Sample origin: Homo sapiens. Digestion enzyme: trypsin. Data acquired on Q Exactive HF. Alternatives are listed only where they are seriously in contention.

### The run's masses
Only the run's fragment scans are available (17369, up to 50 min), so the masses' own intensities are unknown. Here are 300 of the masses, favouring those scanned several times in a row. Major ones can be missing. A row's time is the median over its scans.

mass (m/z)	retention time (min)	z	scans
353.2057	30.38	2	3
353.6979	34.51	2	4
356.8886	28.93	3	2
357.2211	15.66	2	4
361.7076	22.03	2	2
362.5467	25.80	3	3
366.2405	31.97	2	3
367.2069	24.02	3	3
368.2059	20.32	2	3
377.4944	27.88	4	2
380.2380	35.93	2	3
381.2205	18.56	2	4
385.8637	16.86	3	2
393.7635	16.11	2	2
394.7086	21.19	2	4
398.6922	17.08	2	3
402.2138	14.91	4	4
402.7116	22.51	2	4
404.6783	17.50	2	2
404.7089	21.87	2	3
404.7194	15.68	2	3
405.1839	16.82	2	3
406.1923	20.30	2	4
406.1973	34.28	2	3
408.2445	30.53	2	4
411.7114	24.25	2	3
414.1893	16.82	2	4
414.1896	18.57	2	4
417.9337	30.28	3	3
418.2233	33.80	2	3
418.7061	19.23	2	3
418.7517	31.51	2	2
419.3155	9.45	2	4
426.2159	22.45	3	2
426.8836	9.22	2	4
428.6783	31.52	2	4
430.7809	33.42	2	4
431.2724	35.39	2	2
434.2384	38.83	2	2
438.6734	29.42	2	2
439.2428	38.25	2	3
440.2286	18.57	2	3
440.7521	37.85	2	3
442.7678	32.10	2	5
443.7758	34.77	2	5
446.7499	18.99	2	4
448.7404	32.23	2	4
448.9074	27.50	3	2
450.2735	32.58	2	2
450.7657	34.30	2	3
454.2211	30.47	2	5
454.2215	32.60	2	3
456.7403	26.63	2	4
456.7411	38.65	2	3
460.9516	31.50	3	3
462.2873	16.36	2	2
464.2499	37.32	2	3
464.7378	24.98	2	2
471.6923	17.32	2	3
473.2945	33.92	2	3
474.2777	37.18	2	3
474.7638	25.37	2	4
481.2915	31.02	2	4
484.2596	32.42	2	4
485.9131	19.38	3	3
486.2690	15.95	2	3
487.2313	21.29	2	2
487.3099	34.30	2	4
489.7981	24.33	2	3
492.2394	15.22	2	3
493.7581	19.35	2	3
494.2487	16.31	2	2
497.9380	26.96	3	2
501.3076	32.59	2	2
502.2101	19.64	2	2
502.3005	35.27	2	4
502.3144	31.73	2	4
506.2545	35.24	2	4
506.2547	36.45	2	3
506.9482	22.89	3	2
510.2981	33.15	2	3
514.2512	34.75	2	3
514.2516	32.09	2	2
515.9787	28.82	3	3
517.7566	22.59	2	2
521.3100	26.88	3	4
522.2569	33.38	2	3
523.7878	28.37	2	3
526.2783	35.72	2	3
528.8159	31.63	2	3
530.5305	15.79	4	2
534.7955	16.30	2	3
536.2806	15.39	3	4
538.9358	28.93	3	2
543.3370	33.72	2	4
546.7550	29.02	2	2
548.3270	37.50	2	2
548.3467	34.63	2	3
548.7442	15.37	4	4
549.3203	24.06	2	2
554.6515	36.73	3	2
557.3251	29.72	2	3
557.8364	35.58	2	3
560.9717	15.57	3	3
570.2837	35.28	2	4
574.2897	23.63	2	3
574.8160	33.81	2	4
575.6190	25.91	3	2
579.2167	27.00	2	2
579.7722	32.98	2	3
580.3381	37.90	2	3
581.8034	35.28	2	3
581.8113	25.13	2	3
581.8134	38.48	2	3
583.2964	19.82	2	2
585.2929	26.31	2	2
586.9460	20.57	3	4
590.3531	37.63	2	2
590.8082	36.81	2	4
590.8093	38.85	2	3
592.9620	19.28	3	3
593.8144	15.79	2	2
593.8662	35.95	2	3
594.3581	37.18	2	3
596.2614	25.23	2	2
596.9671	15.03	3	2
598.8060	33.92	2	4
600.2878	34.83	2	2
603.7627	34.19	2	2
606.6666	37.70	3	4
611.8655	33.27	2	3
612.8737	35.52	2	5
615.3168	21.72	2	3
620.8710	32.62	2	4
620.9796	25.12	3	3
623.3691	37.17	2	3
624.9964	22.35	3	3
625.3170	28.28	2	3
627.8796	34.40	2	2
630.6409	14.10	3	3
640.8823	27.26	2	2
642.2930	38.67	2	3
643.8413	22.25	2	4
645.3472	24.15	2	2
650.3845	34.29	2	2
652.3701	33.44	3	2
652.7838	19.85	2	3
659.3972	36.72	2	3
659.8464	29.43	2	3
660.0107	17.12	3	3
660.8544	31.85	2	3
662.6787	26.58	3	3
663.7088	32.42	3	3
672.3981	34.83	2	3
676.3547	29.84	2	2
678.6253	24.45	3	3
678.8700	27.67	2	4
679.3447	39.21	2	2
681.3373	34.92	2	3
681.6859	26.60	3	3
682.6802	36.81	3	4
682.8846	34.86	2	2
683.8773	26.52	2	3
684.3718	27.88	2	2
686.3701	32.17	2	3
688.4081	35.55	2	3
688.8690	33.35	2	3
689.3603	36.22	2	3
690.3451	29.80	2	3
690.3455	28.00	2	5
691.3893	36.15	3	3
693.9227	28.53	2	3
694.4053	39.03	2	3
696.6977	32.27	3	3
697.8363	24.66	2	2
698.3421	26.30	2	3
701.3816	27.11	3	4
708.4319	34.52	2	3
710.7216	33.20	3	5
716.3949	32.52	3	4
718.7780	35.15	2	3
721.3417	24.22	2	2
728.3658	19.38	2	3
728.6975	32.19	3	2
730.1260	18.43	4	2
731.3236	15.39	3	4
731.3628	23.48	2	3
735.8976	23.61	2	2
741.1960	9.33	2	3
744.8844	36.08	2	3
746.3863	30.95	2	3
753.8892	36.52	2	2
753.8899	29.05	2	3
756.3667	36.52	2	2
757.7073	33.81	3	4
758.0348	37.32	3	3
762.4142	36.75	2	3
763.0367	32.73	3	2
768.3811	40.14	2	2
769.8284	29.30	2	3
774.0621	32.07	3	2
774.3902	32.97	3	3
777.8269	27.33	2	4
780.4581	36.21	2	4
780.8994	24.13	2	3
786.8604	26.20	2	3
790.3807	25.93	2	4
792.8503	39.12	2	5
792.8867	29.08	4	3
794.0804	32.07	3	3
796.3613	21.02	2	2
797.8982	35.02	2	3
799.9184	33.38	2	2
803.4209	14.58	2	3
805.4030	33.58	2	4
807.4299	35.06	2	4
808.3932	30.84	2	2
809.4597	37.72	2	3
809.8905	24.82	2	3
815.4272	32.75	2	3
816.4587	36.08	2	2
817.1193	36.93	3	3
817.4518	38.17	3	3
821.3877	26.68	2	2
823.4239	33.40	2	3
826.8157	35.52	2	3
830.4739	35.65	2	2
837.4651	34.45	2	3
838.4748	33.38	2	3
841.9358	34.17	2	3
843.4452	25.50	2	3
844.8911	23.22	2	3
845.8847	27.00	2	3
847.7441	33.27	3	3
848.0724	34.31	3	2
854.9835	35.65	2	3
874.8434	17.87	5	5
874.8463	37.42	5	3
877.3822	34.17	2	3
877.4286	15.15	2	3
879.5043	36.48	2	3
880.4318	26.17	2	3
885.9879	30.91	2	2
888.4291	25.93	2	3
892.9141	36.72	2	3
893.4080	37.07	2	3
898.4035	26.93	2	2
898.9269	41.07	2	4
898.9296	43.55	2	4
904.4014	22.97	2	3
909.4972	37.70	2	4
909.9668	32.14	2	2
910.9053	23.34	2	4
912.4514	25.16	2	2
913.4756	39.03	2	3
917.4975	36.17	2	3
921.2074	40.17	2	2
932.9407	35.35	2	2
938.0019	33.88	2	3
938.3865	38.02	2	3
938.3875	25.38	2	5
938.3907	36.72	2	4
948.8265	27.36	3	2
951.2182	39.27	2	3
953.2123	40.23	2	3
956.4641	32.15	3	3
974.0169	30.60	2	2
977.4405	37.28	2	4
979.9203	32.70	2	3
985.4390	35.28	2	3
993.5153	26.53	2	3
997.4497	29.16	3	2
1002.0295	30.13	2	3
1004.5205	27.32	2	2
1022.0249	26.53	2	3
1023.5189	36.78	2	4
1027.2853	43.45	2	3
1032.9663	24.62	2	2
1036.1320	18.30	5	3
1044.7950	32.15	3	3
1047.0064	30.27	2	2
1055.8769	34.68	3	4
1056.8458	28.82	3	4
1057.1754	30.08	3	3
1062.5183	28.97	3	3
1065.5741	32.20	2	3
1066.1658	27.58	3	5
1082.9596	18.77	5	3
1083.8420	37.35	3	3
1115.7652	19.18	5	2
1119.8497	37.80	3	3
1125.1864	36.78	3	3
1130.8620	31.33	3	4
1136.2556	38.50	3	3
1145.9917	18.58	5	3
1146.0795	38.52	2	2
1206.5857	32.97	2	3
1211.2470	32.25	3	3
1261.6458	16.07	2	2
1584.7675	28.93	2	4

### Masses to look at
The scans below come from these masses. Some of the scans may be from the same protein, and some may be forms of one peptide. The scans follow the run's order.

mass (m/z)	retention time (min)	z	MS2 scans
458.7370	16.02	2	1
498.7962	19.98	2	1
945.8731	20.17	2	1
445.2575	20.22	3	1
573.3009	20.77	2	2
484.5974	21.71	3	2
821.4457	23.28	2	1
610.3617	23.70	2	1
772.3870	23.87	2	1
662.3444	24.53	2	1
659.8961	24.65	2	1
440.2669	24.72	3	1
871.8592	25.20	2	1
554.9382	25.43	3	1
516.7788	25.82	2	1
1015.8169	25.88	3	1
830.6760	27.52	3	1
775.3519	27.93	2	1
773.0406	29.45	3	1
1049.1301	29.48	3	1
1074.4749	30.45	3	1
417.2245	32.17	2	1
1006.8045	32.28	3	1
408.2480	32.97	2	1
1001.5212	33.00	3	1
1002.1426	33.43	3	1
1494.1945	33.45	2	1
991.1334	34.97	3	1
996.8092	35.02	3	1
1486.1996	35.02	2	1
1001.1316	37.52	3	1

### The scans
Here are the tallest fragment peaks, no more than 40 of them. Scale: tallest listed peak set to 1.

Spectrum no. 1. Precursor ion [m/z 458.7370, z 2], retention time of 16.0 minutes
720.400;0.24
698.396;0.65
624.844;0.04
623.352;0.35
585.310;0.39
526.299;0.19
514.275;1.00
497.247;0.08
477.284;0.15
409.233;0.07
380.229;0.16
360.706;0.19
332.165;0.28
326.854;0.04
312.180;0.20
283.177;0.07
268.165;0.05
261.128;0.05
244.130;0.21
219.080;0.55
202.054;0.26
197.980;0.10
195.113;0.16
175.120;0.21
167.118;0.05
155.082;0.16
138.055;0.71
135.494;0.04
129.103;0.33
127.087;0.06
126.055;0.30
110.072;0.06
Putative peptide: AM(+15.99)LAPGNAR
Estimated confidence: near certain, 99%
Protein: Scavenger receptor cysteine-rich domain-containing protein DMBT1 (DMBT1, Q9UGM3)
Annotation: 175.120 y1, 514.275 y5, 585.310 y6, 698.396 y7, 219.080 b2, 332.165 b3, 497.247 y5-NH3, 155.082 b2-CH4SO, 268.165 b3-CH4SO, 261.128 int. M(+15.99)L

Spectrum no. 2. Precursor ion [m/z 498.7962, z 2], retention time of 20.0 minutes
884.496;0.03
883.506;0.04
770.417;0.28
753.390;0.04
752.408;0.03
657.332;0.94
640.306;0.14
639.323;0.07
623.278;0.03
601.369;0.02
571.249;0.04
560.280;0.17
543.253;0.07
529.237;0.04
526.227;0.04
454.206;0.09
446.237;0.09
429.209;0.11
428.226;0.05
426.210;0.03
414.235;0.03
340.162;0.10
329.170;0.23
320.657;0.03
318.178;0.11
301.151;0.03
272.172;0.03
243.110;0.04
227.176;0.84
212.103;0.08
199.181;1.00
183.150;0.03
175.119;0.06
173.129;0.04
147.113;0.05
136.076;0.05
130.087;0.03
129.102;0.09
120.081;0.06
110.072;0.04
Putative peptide: ILLPNQNGK
Estimated confidence: near certain, 99%
Protein: BPI fold-containing family B member 1 (BPIFB1, Q8TDL5)
Annotation: 147.113 y1, 318.178 y3, 446.237 y4, 560.280 y5, 657.332 y6, 329.170 y6^2, 770.417 y7, 883.506 y8, 227.176 b2, 129.102 y1-H2O, 130.087 y1-NH3, 301.151 y3-NH3, 428.226 y4-H2O, 429.209 y4-NH3, 543.253 y5-NH3, 640.306 y6-NH3, 320.657 y6-NH3^2, 753.390 y7-NH3, 199.181 a2, 212.103 int. PN, 243.110 int. NQ, 340.162 int. PNQ, 454.206 int. PNQN

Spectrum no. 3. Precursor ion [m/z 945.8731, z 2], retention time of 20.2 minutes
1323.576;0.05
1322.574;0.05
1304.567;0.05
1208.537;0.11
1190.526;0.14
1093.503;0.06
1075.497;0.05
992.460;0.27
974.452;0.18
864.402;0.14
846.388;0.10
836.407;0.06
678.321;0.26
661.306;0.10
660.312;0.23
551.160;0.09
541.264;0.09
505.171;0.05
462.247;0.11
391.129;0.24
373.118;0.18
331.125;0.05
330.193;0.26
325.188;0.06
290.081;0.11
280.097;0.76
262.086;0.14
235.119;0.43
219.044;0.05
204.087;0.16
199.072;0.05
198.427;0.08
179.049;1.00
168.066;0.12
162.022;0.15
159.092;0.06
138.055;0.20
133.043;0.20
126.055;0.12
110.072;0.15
Putative peptide: HPINSEWQTDNC(+57.02)ETC(+57.02)
Estimated confidence: near certain, 99%
Protein: Beta-microseminoprotein (MSMB, P08118)
Annotation: 179.049 y1, 280.097 y2, 235.119 b2, 462.247 b4, 678.321 b6, 864.402 b7, 992.460 b8, 1093.503 b9, 1208.537 b10, 1322.574 b11, 262.086 y2-H2O, 391.129 y3-H2O, 551.160 y4-H2O, 330.193 b3-H2O, 660.312 b6-H2O, 846.388 b7-H2O, 974.452 b8-H2O, 1075.497 b9-H2O, 1190.526 b10-H2O, 1304.567 b11-H2O, 836.407 a7, 290.081 int. C(+57.02)E, 325.188 int. PIN, 331.125 int. NSE, 505.171 int. NC(+57.02)ET, 541.264 int. PINSE, 110.072 Imm-H, 133.043 Imm-C(cam), 159.092 Imm-W, 1323.576 b11 isotope

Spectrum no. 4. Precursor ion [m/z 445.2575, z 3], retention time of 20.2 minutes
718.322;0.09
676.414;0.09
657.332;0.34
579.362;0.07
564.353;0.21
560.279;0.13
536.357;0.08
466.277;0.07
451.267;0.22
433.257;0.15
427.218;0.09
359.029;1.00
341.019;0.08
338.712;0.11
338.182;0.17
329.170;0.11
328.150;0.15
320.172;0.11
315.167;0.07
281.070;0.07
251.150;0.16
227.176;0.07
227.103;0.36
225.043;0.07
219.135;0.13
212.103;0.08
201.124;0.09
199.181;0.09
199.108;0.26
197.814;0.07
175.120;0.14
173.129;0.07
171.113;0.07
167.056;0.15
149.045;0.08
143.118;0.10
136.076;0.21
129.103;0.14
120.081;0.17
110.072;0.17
Compared with scan 2, this peptide measures about 337.17 Da heavier. Recurring here: scan 2's y5, y6 and y6^2. Shifted by that mass: scan 2's b2 to 564.353 (b5 here).
Putative peptide: IHSILLPNQNGK
Estimated confidence: near certain, 99%
Protein: BPI fold-containing family B member 1 (BPIFB1, Q8TDL5)
Annotation: 560.279 y5, 657.332 y6, 329.170 y6^2, 251.150 b2, 338.182 b3, 451.267 b4, 564.353 b5, 129.103 y1-H2O, 320.172 b3-H2O, 433.257 b4-H2O, 536.357 a5, 110.072 Imm-H

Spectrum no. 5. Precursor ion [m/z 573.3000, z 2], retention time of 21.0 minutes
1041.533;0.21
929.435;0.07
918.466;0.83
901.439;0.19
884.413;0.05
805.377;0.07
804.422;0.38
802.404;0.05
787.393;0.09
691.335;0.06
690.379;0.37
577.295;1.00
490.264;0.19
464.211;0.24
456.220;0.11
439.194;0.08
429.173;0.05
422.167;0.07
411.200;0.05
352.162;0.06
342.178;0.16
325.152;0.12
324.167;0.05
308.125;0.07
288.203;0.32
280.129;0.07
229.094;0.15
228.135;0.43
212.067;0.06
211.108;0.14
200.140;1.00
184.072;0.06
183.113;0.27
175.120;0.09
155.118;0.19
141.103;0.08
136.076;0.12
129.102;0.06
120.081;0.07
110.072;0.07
Putative peptide: LNLNNISSDR
Estimated confidence: near certain, 99%
Protein: BPI fold-containing family B member 1 (BPIFB1, Q8TDL5)
Annotation: 175.120 y1, 464.211 y4, 577.295 y5, 691.335 y6, 805.377 y7, 918.466 y8, 228.135 b2, 901.439 y8-NH3, 211.108 b2-NH3, 200.140 a2, 229.094 int. NN, 342.178 int. NLN, 456.220 int. NLNN

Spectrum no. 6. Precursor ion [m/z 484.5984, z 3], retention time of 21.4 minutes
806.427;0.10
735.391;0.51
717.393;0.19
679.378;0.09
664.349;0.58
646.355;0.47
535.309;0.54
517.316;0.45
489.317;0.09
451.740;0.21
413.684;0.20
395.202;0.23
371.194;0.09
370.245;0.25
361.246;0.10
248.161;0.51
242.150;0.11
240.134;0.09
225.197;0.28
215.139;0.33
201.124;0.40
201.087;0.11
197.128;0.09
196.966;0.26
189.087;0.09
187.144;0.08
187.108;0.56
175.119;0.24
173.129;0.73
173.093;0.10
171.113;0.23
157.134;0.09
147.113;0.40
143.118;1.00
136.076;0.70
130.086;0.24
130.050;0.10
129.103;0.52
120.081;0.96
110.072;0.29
Putative peptide: KALGFEAAESSLTK
Estimated confidence: near certain, 99%
Protein: BPI fold-containing family B member 1 (BPIFB1, Q8TDL5)
Annotation: 147.113 y1, 248.161 y2, 361.246 y3, 535.309 y5, 664.349 y6, 735.391 y7, 806.427 y8, 370.245 b4, 517.316 b5, 646.355 b6, 717.393 b7, 129.103 y1-H2O, 130.086 y1-NH3, 395.202 y8-NH3^2, 489.317 a5, 143.118 int. LG-CO, 171.113 int. LG, 173.093 int. EA-CO, 173.129 int. SL-CO, 187.144 int. LT-CO, 197.128 int. LT-H2O, 201.087 int. EA, 201.124 int. SL, 215.139 int. LT, 242.150 int. ALG, 120.081 Imm-F

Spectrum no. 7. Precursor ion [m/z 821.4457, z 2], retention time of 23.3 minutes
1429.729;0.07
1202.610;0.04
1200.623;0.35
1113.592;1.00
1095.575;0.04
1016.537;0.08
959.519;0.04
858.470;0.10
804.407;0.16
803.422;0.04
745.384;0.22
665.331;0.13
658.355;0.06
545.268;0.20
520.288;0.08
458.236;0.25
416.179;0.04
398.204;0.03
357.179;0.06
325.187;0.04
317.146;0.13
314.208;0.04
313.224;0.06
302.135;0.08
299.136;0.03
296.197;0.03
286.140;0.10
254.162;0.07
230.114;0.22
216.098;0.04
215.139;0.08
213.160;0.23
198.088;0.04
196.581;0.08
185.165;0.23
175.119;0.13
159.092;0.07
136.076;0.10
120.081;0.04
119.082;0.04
Putative peptide: VLTQSPGTLSLSPGER
Estimated confidence: near certain, 99%
Protein: Immunoglobulin kappa variable 3-20 (IGKV3-20, P01619)
Annotation: 175.119 y1, 458.236 y4, 545.268 y5, 658.355 y6, 745.384 y7, 858.470 y8, 959.519 y9, 1016.537 y10, 1113.592 y11, 1200.623 y12, 1429.729 y14, 213.160 b2, 314.208 b3, 1095.575 y11-H2O, 296.197 b3-H2O, 185.165 a2, 198.088 int. QS-H2O, 215.139 int. LT, 216.098 int. QS, 230.114 int. TQ, 299.136 int. TQS-H2O, 317.146 int. TQS

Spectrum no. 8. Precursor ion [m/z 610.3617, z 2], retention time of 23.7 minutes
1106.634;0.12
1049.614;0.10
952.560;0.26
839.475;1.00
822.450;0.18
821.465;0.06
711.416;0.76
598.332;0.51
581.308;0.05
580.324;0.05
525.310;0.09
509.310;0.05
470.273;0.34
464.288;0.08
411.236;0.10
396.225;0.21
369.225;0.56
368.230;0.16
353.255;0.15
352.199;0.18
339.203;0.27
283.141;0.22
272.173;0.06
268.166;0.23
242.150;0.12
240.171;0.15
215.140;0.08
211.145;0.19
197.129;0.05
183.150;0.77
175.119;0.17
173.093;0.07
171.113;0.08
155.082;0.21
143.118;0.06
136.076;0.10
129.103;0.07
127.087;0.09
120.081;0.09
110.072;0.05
Putative peptide: LGPIQLQTPPR
Estimated confidence: near certain, 99%
Protein: Scavenger receptor cysteine-rich domain-containing protein DMBT1 (DMBT1, Q9UGM3)
Annotation: 175.119 y1, 272.173 y2, 369.225 y3, 470.273 y4, 598.332 y5, 711.416 y6, 839.475 y7, 952.560 y8, 1049.614 y9, 525.310 y9^2, 1106.634 y10, 171.113 b2, 268.166 b3, 509.310 b5, 352.199 y3-NH3, 580.324 y5-H2O, 581.308 y5-NH3, 821.465 y7-H2O, 822.450 y7-NH3, 411.236 y7-H2O^2, 143.118 a2, 240.171 a3, 127.087 int. GP-CO, 155.082 int. GP, 183.150 int. PI-CO, 211.145 int. PI, 242.150 int. IQ, 339.203 int. PIQ, 396.225 int. GPIQ

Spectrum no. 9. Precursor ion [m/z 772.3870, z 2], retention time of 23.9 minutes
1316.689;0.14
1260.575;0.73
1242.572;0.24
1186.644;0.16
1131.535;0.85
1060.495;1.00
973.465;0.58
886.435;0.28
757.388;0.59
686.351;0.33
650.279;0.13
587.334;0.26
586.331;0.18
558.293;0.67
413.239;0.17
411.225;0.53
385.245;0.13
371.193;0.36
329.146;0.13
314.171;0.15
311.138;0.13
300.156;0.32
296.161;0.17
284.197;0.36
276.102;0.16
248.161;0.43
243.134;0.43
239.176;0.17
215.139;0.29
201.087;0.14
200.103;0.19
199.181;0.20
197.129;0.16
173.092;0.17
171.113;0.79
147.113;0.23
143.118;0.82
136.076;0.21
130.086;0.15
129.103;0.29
Putative peptide: LGIEASSEAQFYTK
Estimated confidence: near certain, 99%
Protein: BPI fold-containing family B member 1 (BPIFB1, Q8TDL5)
Annotation: 147.113 y1, 248.161 y2, 411.225 y3, 558.293 y4, 686.351 y5, 757.388 y6, 886.435 y7, 973.465 y8, 1060.495 y9, 1131.535 y10, 1260.575 y11, 171.113 b2, 284.197 b3, 413.239 b4, 129.103 y1-H2O, 130.086 y1-NH3, 1242.572 y11-H2O, 143.118 a2, 385.245 a4, 173.092 int. EA-CO, 200.103 int. AQ, 201.087 int. EA, 215.139 int. IE-CO, 243.134 int. IE, 296.161 int. IEA-H2O, 300.156 int. GIE, 311.138 int. FY, 314.171 int. IEA, 329.146 int. EAQ, 371.193 int. GIEA, 136.076 Imm-Y

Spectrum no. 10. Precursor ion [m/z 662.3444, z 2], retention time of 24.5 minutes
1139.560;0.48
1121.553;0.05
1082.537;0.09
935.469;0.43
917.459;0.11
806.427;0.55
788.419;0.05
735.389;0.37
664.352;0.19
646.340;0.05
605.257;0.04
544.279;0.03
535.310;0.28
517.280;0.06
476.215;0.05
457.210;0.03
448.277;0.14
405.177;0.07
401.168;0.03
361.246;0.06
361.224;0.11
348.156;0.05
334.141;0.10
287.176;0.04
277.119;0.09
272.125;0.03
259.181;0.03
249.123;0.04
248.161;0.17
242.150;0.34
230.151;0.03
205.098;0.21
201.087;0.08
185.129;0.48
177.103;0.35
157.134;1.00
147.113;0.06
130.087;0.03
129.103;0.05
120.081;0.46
Against scan 6, this peptide measures about 128.10 Da lighter. Recurring here: scan 6's y1, y2, y3, y5, y6, y7 and y8. Moved by the same mass: that scan's b4 to 242.150 (b3 here).
Putative peptide: ALGFEAAESSLTK
Estimated confidence: near certain, 99%
Protein: BPI fold-containing family B member 1 (BPIFB1, Q8TDL5)
Annotation: 147.113 y1, 248.161 y2, 361.246 y3, 448.277 y4, 535.310 y5, 664.352 y6, 735.389 y7, 806.427 y8, 935.469 y9, 1082.537 y10, 1139.560 y11, 185.129 b2, 242.150 b3, 129.103 y1-H2O, 130.087 y1-NH3, 230.151 y2-H2O, 646.340 y6-H2O, 788.419 y8-H2O, 917.459 y9-H2O, 1121.553 y11-H2O, 157.134 a2, 177.103 int. GF-CO, 201.087 int. EA, 205.098 int. GF, 249.123 int. FE-CO, 272.125 int. EAA, 277.119 int. FE, 334.141 int. GFE, 348.156 int. FEA, 401.168 int. EAAE, 405.177 int. GFEA, 120.081 Imm-F

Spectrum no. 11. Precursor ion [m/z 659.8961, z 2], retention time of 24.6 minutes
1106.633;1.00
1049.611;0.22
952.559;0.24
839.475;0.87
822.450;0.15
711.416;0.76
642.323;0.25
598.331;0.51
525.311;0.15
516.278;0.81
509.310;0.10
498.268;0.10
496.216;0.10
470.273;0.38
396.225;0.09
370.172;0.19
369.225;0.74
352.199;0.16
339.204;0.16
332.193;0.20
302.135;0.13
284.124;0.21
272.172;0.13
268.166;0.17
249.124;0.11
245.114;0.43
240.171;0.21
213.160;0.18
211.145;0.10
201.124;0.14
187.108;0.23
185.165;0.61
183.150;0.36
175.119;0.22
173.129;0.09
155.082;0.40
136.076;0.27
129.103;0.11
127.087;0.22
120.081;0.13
Compared with scan 8, the neutral mass is about 99.07 Da heavier. Recurring here: scan 8's y4, y5, y6, y7, y8, y9, y9^2 and y10.
Putative peptide: VLGPIQLQTPPR
Estimated confidence: near certain, 99%
Protein: Scavenger receptor cysteine-rich domain-containing protein DMBT1 (DMBT1, Q9UGM3)
Annotation: 175.119 y1, 272.172 y2, 369.225 y3, 470.273 y4, 598.331 y5, 711.416 y6, 839.475 y7, 952.559 y8, 1049.611 y9, 525.311 y9^2, 1106.633 y10, 213.160 b2, 352.199 y3-NH3, 822.450 y7-NH3, 185.165 a2, 127.087 int. GP-CO, 155.082 int. GP, 183.150 int. PI-CO, 211.145 int. PI, 268.166 int. LGP, 339.204 int. PIQ, 396.225 int. GPIQ

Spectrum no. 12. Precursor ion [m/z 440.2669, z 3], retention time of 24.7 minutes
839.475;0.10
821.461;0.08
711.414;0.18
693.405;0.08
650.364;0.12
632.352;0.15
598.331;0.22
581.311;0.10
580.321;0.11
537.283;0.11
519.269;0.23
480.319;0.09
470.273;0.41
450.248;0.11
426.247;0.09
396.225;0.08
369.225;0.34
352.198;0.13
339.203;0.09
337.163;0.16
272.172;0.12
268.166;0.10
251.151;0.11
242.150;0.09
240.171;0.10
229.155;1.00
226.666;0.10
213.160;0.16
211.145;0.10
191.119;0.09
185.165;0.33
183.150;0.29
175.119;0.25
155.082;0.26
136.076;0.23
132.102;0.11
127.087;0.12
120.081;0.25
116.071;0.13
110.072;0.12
The same neutral mass as scan 11, in a different charge state and at about the same time. Shared peaks include scan 11's b2, y1, y2, y3, y4, y5, y6 and y7.
Putative peptide: VLGPIQLQTPPR
Estimated confidence: near certain, 99%
Protein: Scavenger receptor cysteine-rich domain-containing protein DMBT1 (DMBT1, Q9UGM3)
Annotation: 175.119 y1, 272.172 y2, 369.225 y3, 470.273 y4, 598.331 y5, 711.414 y6, 839.475 y7, 213.160 b2, 480.319 b5, 352.198 y3-NH3, 580.321 y5-H2O, 581.311 y5-NH3, 693.405 y6-H2O, 821.461 y7-H2O, 185.165 a2, 268.166 int. LGP, 339.203 int. PIQ, 396.225 int. GPIQ

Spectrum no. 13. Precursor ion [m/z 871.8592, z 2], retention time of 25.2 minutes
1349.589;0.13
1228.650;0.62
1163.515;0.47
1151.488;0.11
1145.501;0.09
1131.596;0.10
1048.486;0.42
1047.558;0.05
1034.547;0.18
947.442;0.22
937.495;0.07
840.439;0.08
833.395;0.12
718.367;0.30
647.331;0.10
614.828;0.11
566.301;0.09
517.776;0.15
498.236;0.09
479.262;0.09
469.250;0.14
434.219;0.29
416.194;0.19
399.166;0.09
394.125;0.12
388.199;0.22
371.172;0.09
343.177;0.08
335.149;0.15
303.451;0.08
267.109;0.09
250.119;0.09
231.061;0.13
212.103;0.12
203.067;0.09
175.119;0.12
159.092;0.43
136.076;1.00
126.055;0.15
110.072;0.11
Putative peptide: DDYWDTNDANVVC(+57.02)R
Estimated confidence: near certain, 99%
Protein: Scavenger receptor cysteine-rich domain-containing protein DMBT1 (DMBT1, Q9UGM3)
Annotation: 175.119 y1, 335.149 y2, 434.219 y3, 647.331 y5, 718.367 y6, 833.395 y7, 947.442 y8, 1048.486 y9, 1163.515 y10, 1349.589 y11, 231.061 b2, 394.125 b3, 1145.501 y10-H2O, 203.067 a2, 136.076 Imm-Y, 159.092 Imm-W

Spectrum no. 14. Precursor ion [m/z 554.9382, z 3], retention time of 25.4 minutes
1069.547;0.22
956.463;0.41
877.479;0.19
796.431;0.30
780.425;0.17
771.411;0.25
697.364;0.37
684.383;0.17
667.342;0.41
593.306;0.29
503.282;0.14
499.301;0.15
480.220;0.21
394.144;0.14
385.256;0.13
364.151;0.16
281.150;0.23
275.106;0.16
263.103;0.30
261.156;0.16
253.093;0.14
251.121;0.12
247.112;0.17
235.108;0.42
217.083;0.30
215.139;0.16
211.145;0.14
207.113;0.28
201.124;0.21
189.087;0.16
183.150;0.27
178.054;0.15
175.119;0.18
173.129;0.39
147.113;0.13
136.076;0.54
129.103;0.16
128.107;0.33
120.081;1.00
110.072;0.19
Putative peptide: VTDFMLC(+57.02)VGHLEGGK
Estimated confidence: near certain, 99%
Protein: Kallikrein-1 (KLK1, P06870)
Annotation: 147.113 y1, 261.156 y3, 503.282 y5, 697.364 y7, 796.431 y8, 956.463 y9, 1069.547 y10, 201.124 b2, 129.103 y1-H2O, 173.129 a2, 364.151 int. TDF, 394.144 int. DFM, 110.072 Imm-H, 120.081 Imm-F

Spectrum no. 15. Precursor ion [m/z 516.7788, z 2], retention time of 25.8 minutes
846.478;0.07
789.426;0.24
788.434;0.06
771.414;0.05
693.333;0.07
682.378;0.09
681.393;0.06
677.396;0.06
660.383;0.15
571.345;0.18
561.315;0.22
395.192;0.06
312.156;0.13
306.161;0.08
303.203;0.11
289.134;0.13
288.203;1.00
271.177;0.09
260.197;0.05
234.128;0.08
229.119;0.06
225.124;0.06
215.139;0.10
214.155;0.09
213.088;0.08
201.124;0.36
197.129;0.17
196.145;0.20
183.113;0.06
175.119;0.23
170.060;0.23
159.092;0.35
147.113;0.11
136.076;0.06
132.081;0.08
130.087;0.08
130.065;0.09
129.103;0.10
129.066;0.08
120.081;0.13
Putative peptide: WFQPDVLK
Estimated confidence: very likely, 90%
Protein: BPI fold-containing family B member 1 (BPIFB1, Q8TDL5)
Annotation: 147.113 y1, 260.197 y2, 571.345 y5, 846.478 y7, 129.103 y1-H2O, 130.087 y1-NH3, 681.393 y6-H2O, 682.378 y6-NH3, 306.161 a2, 312.156 int. PDV, 120.081 Imm-F, 159.092 Imm-W

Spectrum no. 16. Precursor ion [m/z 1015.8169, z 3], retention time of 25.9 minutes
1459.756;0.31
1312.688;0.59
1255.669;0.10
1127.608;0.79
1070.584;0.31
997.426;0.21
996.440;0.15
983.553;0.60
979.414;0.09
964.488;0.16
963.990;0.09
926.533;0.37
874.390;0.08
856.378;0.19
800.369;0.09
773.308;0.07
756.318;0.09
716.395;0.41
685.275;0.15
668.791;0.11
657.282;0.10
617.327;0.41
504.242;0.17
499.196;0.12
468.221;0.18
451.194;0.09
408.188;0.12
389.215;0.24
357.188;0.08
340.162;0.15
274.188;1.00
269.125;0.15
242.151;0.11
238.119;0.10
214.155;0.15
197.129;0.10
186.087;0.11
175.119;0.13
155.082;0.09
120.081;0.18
Putative peptide: QLGC(+57.02)GWAM(+57.02)SAPGNAQFGQGSGPIVLDDVR
Estimated confidence: long shot, 30%
Could also be: another sequence or form (likely, 70%)
Protein: Scavenger receptor cysteine-rich domain-containing protein DMBT1 (DMBT1, Q9UGM3), if the peptide is right
Annotation: 175.119 y1, 274.188 y2, 389.215 y3, 504.242 y4, 617.327 y5, 716.395 y6, 926.533 y8, 983.553 y9, 1070.584 y10, 1127.608 y11, 1255.669 y12, 1312.688 y13, 1459.756 y14, 963.990 y19^2, 242.151 b2, 499.196 b5-NH3, 685.275 b6-NH3, 756.318 b7-NH3, 214.155 a2, 155.082 int. PG, 186.087 int. NA, 269.125 int. PGN, 340.162 int. APGN, 468.221 int. PGNAQ, 120.081 Imm-F, 964.488 y19^2 isotope

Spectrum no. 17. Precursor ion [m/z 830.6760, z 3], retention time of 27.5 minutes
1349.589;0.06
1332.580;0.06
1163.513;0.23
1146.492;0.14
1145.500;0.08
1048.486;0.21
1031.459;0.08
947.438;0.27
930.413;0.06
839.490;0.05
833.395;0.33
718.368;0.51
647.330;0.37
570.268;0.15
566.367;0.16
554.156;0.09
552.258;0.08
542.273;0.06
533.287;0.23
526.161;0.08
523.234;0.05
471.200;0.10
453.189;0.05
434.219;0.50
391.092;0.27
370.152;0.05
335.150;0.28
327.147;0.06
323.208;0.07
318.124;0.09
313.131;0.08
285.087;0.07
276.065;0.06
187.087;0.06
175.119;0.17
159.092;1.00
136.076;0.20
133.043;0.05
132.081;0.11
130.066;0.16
Relative to scan 13, the neutral mass is about 747.30 Da heavier. Recurring here: scan 13's y3, y5, y6, y7, y8, y9, y10 and y11.
Putative peptide: GSWGTVC(+57.02)DDYWDTNDANVVC(+57.02)R
Estimated confidence: near certain, 99%
Protein: Scavenger receptor cysteine-rich domain-containing protein DMBT1 (DMBT1, Q9UGM3)
Annotation: 175.119 y1, 335.150 y2, 434.219 y3, 533.287 y4, 647.330 y5, 718.368 y6, 833.395 y7, 947.438 y8, 1048.486 y9, 1163.513 y10, 1349.589 y11, 318.124 y2-NH3, 930.413 y8-NH3, 1031.459 y9-NH3, 1145.500 y10-H2O, 1146.492 y10-NH3, 313.131 b3-H2O, 370.152 b4-H2O, 471.200 b5-H2O, 570.268 b6-H2O, 276.065 int. C(+57.02)D, 391.092 int. C(+57.02)DD, 554.156 int. C(+57.02)DDY, 133.043 Imm-C(cam), 136.076 Imm-Y, 159.092 Imm-W

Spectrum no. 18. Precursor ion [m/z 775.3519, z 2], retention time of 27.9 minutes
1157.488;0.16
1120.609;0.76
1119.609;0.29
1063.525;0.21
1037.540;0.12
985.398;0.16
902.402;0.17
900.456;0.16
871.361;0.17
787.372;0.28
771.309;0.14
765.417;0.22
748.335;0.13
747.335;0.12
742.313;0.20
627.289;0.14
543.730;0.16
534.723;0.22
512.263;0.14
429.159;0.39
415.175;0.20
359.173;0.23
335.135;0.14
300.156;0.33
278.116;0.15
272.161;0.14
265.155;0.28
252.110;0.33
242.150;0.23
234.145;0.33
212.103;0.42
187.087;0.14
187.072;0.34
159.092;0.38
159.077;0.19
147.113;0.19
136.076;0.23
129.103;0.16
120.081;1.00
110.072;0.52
Putative peptide: HNLFDDENTAQFV
Estimated confidence: near certain, 99%
Protein: Kallikrein-1 (KLK1, P06870)
Annotation: 265.155 y2, 252.110 b2, 512.263 b4, 627.289 b5, 742.313 b6, 871.361 b7, 985.398 b8, 543.730 b9^2, 1157.488 b10, 534.723 b9-H2O^2, 110.072 Imm-H, 120.081 Imm-F

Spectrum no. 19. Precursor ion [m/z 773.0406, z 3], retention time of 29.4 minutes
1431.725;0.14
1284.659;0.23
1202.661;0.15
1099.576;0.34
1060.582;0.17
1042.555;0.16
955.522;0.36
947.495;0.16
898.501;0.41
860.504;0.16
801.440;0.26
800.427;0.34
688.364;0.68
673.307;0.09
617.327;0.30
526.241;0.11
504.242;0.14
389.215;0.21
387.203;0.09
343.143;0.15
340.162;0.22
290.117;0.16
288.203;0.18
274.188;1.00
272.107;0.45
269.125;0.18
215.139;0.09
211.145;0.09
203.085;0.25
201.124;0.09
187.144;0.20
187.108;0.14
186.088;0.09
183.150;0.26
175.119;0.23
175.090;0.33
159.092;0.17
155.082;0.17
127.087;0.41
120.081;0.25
Putative peptide: AMSAPGNAWFGQGSGPIALDDVR
Estimated confidence: near certain, 99%
Protein: Scavenger receptor cysteine-rich domain-containing protein DMBT1 (DMBT1, Q9UGM3)
Annotation: 175.119 y1, 274.188 y2, 389.215 y3, 504.242 y4, 617.327 y5, 688.364 y6, 801.440 y7, 898.501 y8, 955.522 y9, 1042.555 y10, 1099.576 y11, 1284.659 y13, 1431.725 y14, 203.085 b2, 290.117 b3, 272.107 b3-H2O, 343.143 b4-H2O, 175.090 a2, 127.087 int. PG-CO, 155.082 int. PG, 183.150 int. PI-CO, 186.088 int. NA, 211.145 int. PI, 269.125 int. PGN, 340.162 int. APGN, 526.241 int. PGNAW, 673.307 int. PGNAWF, 120.081 Imm-F, 159.092 Imm-W

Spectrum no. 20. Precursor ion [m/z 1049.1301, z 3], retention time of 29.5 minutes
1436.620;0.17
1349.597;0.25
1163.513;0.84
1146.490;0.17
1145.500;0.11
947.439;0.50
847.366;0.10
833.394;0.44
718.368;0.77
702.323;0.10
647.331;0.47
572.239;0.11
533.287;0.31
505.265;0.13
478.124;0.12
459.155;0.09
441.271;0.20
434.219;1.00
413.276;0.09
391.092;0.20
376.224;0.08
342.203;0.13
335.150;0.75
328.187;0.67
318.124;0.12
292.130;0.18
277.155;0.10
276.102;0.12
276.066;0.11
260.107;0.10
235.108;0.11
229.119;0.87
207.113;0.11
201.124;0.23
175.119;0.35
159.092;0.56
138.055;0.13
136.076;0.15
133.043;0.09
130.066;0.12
Putative peptide: VEVLYQGSWGTVC(+57.02)DDSWDTNDANVVC(+57.02)R
Estimated confidence: near certain, 99%
Protein: Scavenger receptor cysteine-rich domain-containing protein DMBT1 (DMBT1, Q9UGM3)
Annotation: 175.119 y1, 335.150 y2, 434.219 y3, 533.287 y4, 647.331 y5, 718.368 y6, 833.394 y7, 947.439 y8, 1163.513 y10, 1349.597 y11, 1436.620 y12, 229.119 b2, 328.187 b3, 441.271 b4, 318.124 y2-NH3, 1145.500 y10-H2O, 1146.490 y10-NH3, 201.124 a2, 413.276 a4, 260.107 int. VC(+57.02), 276.066 int. C(+57.02)D, 277.155 int. LY, 292.130 int. YQ, 342.203 int. EVL, 376.224 int. VLY, 391.092 int. C(+57.02)DD, 478.124 int. C(+57.02)DDS, 505.265 int. EVLY, 133.043 Imm-C(cam), 136.076 Imm-Y, 159.092 Imm-W

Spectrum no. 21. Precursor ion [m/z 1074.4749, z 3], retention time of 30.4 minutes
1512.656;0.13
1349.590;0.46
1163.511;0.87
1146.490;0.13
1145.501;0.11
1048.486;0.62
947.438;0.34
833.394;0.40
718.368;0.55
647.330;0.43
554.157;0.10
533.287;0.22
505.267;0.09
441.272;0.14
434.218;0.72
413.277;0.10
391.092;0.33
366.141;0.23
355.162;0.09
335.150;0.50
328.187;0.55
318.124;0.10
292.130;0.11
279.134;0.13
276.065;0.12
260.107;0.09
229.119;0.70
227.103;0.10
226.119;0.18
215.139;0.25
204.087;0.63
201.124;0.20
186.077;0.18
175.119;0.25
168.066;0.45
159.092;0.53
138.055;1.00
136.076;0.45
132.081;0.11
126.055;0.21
Relative to scan 17, the neutral mass is about 731.40 Da heavier. The peaks in common include that scan's y4, y5, y6, y7, y8, y9, y10 and y11.
Putative peptide: VEVLYQGSWGTVC(+57.02)DDYWDTNDANVVC(+57.02)R
Estimated confidence: near certain, 99%
Protein: Scavenger receptor cysteine-rich domain-containing protein DMBT1 (DMBT1, Q9UGM3)
Annotation: 175.119 y1, 335.150 y2, 434.218 y3, 533.287 y4, 647.330 y5, 718.368 y6, 833.394 y7, 947.438 y8, 1048.486 y9, 1163.511 y10, 1349.590 y11, 1512.656 y12, 229.119 b2, 328.187 b3, 441.272 b4, 318.124 y2-NH3, 1145.501 y10-H2O, 1146.490 y10-NH3, 201.124 a2, 413.277 a4, 260.107 int. VC(+57.02), 276.065 int. C(+57.02)D, 292.130 int. YQ, 391.092 int. C(+57.02)DD, 505.267 int. EVLY, 554.157 int. C(+57.02)DDY, 136.076 Imm-Y, 159.092 Imm-W

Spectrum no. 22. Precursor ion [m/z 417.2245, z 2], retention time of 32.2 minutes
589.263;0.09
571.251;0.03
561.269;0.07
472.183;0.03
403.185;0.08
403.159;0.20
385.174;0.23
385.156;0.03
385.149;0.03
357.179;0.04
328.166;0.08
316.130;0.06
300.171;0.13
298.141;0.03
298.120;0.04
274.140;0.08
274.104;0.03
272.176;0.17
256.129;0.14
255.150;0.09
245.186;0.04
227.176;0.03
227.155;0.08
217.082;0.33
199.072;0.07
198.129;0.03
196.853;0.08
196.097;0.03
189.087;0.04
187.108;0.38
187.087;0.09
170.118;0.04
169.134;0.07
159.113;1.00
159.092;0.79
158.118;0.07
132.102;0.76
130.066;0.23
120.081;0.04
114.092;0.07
Putative peptide: SVSEWII
Estimated confidence: very likely, 95%
Protein: Beta-microseminoprotein (MSMB, P08118)
Annotation: 132.102 y1, 245.186 y2, 187.108 b2, 274.140 b3, 403.185 b4, 589.263 b5, 114.092 y1-H2O, 227.176 y2-H2O, 256.129 b3-H2O, 385.174 b4-H2O, 571.251 b5-H2O, 159.113 a2, 561.269 a5, 189.087 int. SE-CO, 199.072 int. SE-H2O, 217.082 int. SE, 272.176 int. WI-CO, 298.120 int. EW-H2O, 300.171 int. WI, 316.130 int. EW, 385.149 int. SEW-H2O, 403.159 int. SEW, 159.092 Imm-W

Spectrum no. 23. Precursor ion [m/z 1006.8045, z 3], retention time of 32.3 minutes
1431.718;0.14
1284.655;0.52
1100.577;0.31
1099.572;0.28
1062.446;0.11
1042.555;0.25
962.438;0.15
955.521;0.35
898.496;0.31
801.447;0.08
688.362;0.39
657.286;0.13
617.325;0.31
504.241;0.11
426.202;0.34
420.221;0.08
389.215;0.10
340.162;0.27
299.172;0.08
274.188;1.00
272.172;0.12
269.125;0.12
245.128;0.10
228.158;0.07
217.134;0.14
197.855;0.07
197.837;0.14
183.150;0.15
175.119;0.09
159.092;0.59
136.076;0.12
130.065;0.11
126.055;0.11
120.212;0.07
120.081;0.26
Relative to scan 19, the neutral mass is about 701.29 Da heavier. Shared peaks include that scan's y6, y7, y8, y9, y10, y11, y13 and y14.
Putative peptide: QLGC(+57.02)GWAMSAPGNAWFGQGSGPIALDDVR
Estimated confidence: near certain, 99%
Protein: Scavenger receptor cysteine-rich domain-containing protein DMBT1 (DMBT1, Q9UGM3)
Annotation: 175.119 y1, 274.188 y2, 389.215 y3, 504.241 y4, 617.325 y5, 688.362 y6, 801.447 y7, 898.496 y8, 955.521 y9, 1042.555 y10, 1099.572 y11, 1284.655 y13, 1431.718 y14, 299.172 b3, 1062.446 b10, 269.125 int. PGN, 340.162 int. APGN, 120.081 Imm-F, 159.092 Imm-W, 1100.577 y11 isotope

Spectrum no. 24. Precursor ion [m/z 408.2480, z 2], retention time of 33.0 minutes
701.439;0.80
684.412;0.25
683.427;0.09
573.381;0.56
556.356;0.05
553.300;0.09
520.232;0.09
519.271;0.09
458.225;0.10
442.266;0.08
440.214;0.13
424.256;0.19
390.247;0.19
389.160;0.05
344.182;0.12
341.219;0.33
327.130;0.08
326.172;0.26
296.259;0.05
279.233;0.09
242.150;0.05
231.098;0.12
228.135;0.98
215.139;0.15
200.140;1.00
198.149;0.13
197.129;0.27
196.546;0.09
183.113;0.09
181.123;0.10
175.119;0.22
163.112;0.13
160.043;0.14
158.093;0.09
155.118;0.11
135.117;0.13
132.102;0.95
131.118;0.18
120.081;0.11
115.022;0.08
Putative peptide: NIITEII
Estimated confidence: very likely, 95%
Protein: BPI fold-containing family B member 1 (BPIFB1, Q8TDL5)
Annotation: 132.102 y1, 701.439 y6, 228.135 b2, 341.219 b3, 442.266 b4, 424.256 b4-H2O, 553.300 b5-H2O, 200.140 a2, 197.129 int. IT-H2O, 215.139 int. IT, 231.098 int. TE, 326.172 int. ITE-H2O, 344.182 int. ITE

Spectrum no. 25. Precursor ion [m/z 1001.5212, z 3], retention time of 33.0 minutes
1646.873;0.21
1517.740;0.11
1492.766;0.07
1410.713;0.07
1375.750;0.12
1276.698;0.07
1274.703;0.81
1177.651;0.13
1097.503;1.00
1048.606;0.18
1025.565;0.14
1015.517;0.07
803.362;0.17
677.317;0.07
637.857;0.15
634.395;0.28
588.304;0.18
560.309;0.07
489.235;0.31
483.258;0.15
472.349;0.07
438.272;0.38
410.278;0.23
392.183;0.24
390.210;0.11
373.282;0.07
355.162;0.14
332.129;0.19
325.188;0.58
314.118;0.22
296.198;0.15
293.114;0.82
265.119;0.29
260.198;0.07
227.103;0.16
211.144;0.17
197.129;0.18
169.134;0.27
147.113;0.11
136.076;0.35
Putative peptide: YEVPVPLNIPSM(+15.99)PSSTPEGQLYDVLIK
Estimated confidence: near certain, 99%
Protein: Maltase-glucoamylase (MGAM, O43451)
Annotation: 147.113 y1, 260.198 y2, 373.282 y3, 472.349 y4, 1048.606 y9, 1177.651 y10, 1274.703 y11, 637.857 y11^2, 1375.750 y12, 1646.873 y15, 293.114 b2, 392.183 b3, 489.235 b4, 588.304 b5, 1025.565 b9, 265.119 a2, 560.309 a5, 169.134 int. VP-CO, 197.129 int. VP, 211.144 int. PL, 227.103 int. PE, 296.198 int. VPV, 314.118 int. PSM(+15.99)-H2O, 325.188 int. PLN, 332.129 int. PSM(+15.99), 438.272 int. PLNI, 634.395 int. PVPLNI, 136.076 Imm-Y

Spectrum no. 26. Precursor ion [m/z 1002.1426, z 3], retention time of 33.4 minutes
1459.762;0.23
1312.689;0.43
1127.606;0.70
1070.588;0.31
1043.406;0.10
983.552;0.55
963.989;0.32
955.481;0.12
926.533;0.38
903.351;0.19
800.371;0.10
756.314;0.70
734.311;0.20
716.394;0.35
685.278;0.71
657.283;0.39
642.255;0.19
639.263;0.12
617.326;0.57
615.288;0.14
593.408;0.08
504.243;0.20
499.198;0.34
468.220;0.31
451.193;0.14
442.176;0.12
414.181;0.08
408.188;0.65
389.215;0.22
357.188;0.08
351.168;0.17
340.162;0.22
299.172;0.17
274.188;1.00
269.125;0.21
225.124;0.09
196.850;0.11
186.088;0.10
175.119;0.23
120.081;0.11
Putative peptide: QLGC(+57.02)GWAM(+15.99)SAPGNAQFGQGSGPIVLDDVR
Estimated confidence: near certain, 99%
Protein: Scavenger receptor cysteine-rich domain-containing protein DMBT1 (DMBT1, Q9UGM3)
Annotation: 175.119 y1, 274.188 y2, 389.215 y3, 504.243 y4, 617.326 y5, 716.394 y6, 926.533 y8, 983.552 y9, 1070.588 y10, 1127.606 y11, 1312.689 y13, 1459.762 y14, 963.989 y19^2, 299.172 b3, 955.481 y19-NH3^2, 225.124 b2-NH3, 442.176 b4-NH3, 499.198 b5-NH3, 685.278 b6-NH3, 756.314 b7-NH3, 903.351 b8-NH3, 186.088 int. NA, 269.125 int. PGN, 340.162 int. APGN, 468.220 int. PGNAQ, 615.288 int. PGNAQF, 120.081 Imm-F

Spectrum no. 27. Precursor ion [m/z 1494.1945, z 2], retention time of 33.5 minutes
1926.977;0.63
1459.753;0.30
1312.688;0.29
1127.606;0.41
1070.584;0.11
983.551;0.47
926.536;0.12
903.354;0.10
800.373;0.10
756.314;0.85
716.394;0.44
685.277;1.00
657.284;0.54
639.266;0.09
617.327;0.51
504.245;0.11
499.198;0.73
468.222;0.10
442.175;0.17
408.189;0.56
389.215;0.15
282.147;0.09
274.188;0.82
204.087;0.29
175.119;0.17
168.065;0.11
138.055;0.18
Relative to scan 26, the neutral mass is about 17.03 Da lighter. Shared peaks include scan 26's y5, y6, y8, y9, y10, y11, y13 and y14. Moved by the same mass: that scan's b3 to 282.147.
Putative peptide: (-17.03)-QLGC(+57.02)GWAM(+15.99)SAPGNAQFGQGSGPIVLDDVR
Estimated confidence: near certain, 99%
Protein: Scavenger receptor cysteine-rich domain-containing protein DMBT1 (DMBT1, Q9UGM3)
Annotation: 175.119 y1, 274.188 y2, 389.215 y3, 504.245 y4, 617.327 y5, 716.394 y6, 926.536 y8, 983.551 y9, 1070.584 y10, 1127.606 y11, 1312.688 y13, 1459.753 y14, 1926.977 y19, 282.147 b3, 442.175 b4, 499.198 b5, 685.277 b6, 756.314 b7, 903.354 b8, 657.284 a6, 468.222 int. PGNAQ

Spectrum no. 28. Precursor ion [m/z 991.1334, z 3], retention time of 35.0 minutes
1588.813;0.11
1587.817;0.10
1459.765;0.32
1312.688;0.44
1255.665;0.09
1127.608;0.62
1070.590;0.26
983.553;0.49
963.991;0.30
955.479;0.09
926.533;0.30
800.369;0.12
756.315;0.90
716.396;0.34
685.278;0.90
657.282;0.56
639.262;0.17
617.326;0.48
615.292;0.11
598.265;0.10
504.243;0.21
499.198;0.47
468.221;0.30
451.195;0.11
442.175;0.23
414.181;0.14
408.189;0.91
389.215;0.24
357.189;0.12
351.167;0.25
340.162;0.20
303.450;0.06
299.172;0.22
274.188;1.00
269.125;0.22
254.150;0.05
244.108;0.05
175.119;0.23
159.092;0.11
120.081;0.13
Compared with scan 27, the neutral mass is about 16.00 Da lighter. Shared peaks include that scan's y5, y6, y8, y9, y10, y11, y13 and y14.
Putative peptide: (-17.03)-QLGC(+57.02)GWAMSAPGNAQFGQGSGPIVLDDVR
Estimated confidence: near certain, 99%
Protein: Scavenger receptor cysteine-rich domain-containing protein DMBT1 (DMBT1, Q9UGM3)
Annotation: 175.119 y1, 274.188 y2, 389.215 y3, 504.243 y4, 617.326 y5, 716.396 y6, 926.533 y8, 983.553 y9, 1070.590 y10, 1127.608 y11, 1255.665 y12, 1312.688 y13, 1459.765 y14, 1587.817 y15, 963.991 y19^2, 442.175 b4, 499.198 b5, 685.278 b6, 756.315 b7, 955.479 y19-NH3^2, 254.150 a3, 414.181 a4, 657.282 a6, 244.108 int. GW, 269.125 int. PGN, 340.162 int. APGN, 468.221 int. PGNAQ, 615.292 int. PGNAQF, 120.081 Imm-F, 159.092 Imm-W, 1588.813 y15 isotope

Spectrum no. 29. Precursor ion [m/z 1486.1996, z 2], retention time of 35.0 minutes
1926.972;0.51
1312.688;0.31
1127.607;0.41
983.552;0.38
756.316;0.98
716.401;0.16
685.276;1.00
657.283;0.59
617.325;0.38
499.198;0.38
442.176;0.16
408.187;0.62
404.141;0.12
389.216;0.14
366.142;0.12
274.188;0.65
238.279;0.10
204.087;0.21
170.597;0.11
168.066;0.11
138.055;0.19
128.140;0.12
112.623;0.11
Same neutral mass as scan 28, at another charge and at about the same time. Recurring here: scan 28's b7, y2, y3, y5, y6, y9, y11 and y13.
Putative peptide: (-17.03)-QLGC(+57.02)GWAMSAPGNAQFGQGSGPIVLDDVR
Estimated confidence: very likely, 90%
Protein: Scavenger receptor cysteine-rich domain-containing protein DMBT1 (DMBT1, Q9UGM3)
Annotation: 274.188 y2, 389.216 y3, 617.325 y5, 716.401 y6, 983.552 y9, 1127.607 y11, 1312.688 y13, 1926.972 y19, 442.176 b4, 499.198 b5, 685.276 b6, 756.316 b7, 657.283 a6, 404.141 int. C(+57.02)GW

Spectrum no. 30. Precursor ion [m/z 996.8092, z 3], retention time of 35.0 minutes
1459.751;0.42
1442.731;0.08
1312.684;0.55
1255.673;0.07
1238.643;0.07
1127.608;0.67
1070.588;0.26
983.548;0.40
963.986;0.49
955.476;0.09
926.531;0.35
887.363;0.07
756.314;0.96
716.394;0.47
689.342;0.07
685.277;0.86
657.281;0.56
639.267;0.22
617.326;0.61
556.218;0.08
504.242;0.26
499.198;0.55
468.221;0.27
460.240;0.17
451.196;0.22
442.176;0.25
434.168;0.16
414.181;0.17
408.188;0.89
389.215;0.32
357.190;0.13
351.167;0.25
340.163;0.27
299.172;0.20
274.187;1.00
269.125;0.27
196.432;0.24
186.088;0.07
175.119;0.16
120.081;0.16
Compared with scan 26, the neutral mass is about 16.00 Da lighter. Recurring here: that scan's y6, y8, y9, y10, y11, y13, y14 and y19^2.
Putative peptide: QLGC(+57.02)GWAMSAPGNAQFGQGSGPIVLDDVR
Estimated confidence: near certain, 99%
Protein: Scavenger receptor cysteine-rich domain-containing protein DMBT1 (DMBT1, Q9UGM3)
Annotation: 175.119 y1, 274.187 y2, 389.215 y3, 504.242 y4, 617.326 y5, 716.394 y6, 926.531 y8, 983.548 y9, 1070.588 y10, 1127.608 y11, 1255.673 y12, 1312.684 y13, 1459.751 y14, 963.986 y19^2, 299.172 b3, 1238.643 y12-NH3, 1442.731 y14-NH3, 955.476 y19-NH3^2, 442.176 b4-NH3, 499.198 b5-NH3, 685.277 b6-NH3, 756.314 b7-NH3, 887.363 b8-NH3, 186.088 int. NA, 269.125 int. PGN, 340.163 int. APGN, 468.221 int. PGNAQ, 120.081 Imm-F

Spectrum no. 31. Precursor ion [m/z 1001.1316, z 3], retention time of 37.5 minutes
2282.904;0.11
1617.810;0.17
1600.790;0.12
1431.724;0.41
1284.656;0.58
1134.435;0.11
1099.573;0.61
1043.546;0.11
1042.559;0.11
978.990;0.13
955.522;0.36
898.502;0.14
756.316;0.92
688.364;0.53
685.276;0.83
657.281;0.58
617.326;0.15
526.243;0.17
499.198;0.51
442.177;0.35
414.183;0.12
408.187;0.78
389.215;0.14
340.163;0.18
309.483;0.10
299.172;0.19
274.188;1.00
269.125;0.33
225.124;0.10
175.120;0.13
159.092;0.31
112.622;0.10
Against scan 23, the neutral mass is about 17.02 Da lighter. Recurring here: that scan's y5, y6, y8, y9, y10, y11, y13 and y14.
Putative peptide: (-17.03)-QLGC(+57.02)GWAMSAPGNAWFGQGSGPIALDDVR
Estimated confidence: near certain, 99%
Protein: Scavenger receptor cysteine-rich domain-containing protein DMBT1 (DMBT1, Q9UGM3)
Annotation: 175.120 y1, 274.188 y2, 389.215 y3, 617.326 y5, 688.364 y6, 898.502 y8, 955.522 y9, 1042.559 y10, 1099.573 y11, 1284.656 y13, 1431.724 y14, 1617.810 y15, 978.990 y19^2, 225.124 b2, 442.177 b4, 499.198 b5, 685.276 b6, 756.316 b7, 1600.790 y15-NH3, 414.183 a4, 657.281 a6, 269.125 int. PGN, 340.163 int. APGN, 526.243 int. PGNAW, 159.092 Imm-W

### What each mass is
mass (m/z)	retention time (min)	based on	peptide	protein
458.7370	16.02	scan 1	AM(+15.99)LAPGNAR	DMBT1
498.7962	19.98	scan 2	ILLPNQNGK	BPIFB1
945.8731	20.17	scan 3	HPINSEWQTDNC(+57.02)ETC(+57.02)	MSMB
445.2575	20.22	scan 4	IHSILLPNQNGK	BPIFB1
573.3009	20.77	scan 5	LNLNNISSDR	BPIFB1
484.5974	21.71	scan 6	KALGFEAAESSLTK	BPIFB1
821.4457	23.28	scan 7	VLTQSPGTLSLSPGER	IGKV3-20
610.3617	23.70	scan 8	LGPIQLQTPPR	DMBT1
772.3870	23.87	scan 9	LGIEASSEAQFYTK	BPIFB1
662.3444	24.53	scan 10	ALGFEAAESSLTK	BPIFB1
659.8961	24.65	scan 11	VLGPIQLQTPPR	DMBT1
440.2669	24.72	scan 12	VLGPIQLQTPPR	DMBT1
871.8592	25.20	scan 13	DDYWDTNDANVVC(+57.02)R	DMBT1
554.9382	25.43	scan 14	VTDFMLC(+57.02)VGHLEGGK	KLK1
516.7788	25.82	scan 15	WFQPDVLK	BPIFB1
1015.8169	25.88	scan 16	QLGC(+57.02)GWAM(+57.02)SAPGNAQFGQGSGPIVLDDVR (only a guess)	DMBT1, if the peptide is right
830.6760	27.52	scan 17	GSWGTVC(+57.02)DDYWDTNDANVVC(+57.02)R	DMBT1
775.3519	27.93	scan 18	HNLFDDENTAQFV	KLK1
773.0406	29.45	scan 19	AMSAPGNAWFGQGSGPIALDDVR	DMBT1
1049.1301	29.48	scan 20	VEVLYQGSWGTVC(+57.02)DDSWDTNDANVVC(+57.02)R	DMBT1
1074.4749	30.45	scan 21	VEVLYQGSWGTVC(+57.02)DDYWDTNDANVVC(+57.02)R	DMBT1
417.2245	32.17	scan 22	SVSEWII	MSMB
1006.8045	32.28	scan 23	QLGC(+57.02)GWAMSAPGNAWFGQGSGPIALDDVR	DMBT1
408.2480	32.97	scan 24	NIITEII	BPIFB1
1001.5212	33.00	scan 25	YEVPVPLNIPSM(+15.99)PSSTPEGQLYDVLIK	MGAM
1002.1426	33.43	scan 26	QLGC(+57.02)GWAM(+15.99)SAPGNAQFGQGSGPIVLDDVR	DMBT1
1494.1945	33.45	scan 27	(-17.03)-QLGC(+57.02)GWAM(+15.99)SAPGNAQFGQGSGPIVLDDVR	DMBT1
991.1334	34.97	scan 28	(-17.03)-QLGC(+57.02)GWAMSAPGNAQFGQGSGPIVLDDVR	DMBT1
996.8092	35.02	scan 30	QLGC(+57.02)GWAMSAPGNAQFGQGSGPIVLDDVR	DMBT1
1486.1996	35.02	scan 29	(-17.03)-QLGC(+57.02)GWAMSAPGNAQFGQGSGPIVLDDVR	DMBT1
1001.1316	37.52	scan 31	(-17.03)-QLGC(+57.02)GWAMSAPGNAWFGQGSGPIALDDVR	DMBT1

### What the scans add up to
- Scans 1, 8, 11, 12, 13, 17, 19, 20, 21, 23, 26, 27, 28, 29, 30 and 31: 10 peptides of Scavenger receptor cysteine-rich domain-containing protein DMBT1 (DMBT1, Q9UGM3). These scans cover residues 142-170, 253-302, 540-548, 1006-1032, 1522-1548 and 2396-2407 of its 2413 residues. Scan 16 may belong here too.
- Scans 2, 4, 5, 6, 9, 10, 15 and 24: 8 peptides of BPI fold-containing family B member 1 (BPIFB1, Q8TDL5). These scans cover residues 378-391, 397-406, 416-441 and 452-465 of its 484 residues.
- Scans 3 and 22: 2 peptides of Beta-microseminoprotein (MSMB, P08118). These scans cover residues 46-60 and 108-114 of its 114 residues.
- Scans 14 and 18: 2 peptides of Kallikrein-1 (KLK1, P06870). These scans cover residues 78-90 and 193-207 of its 262 residues.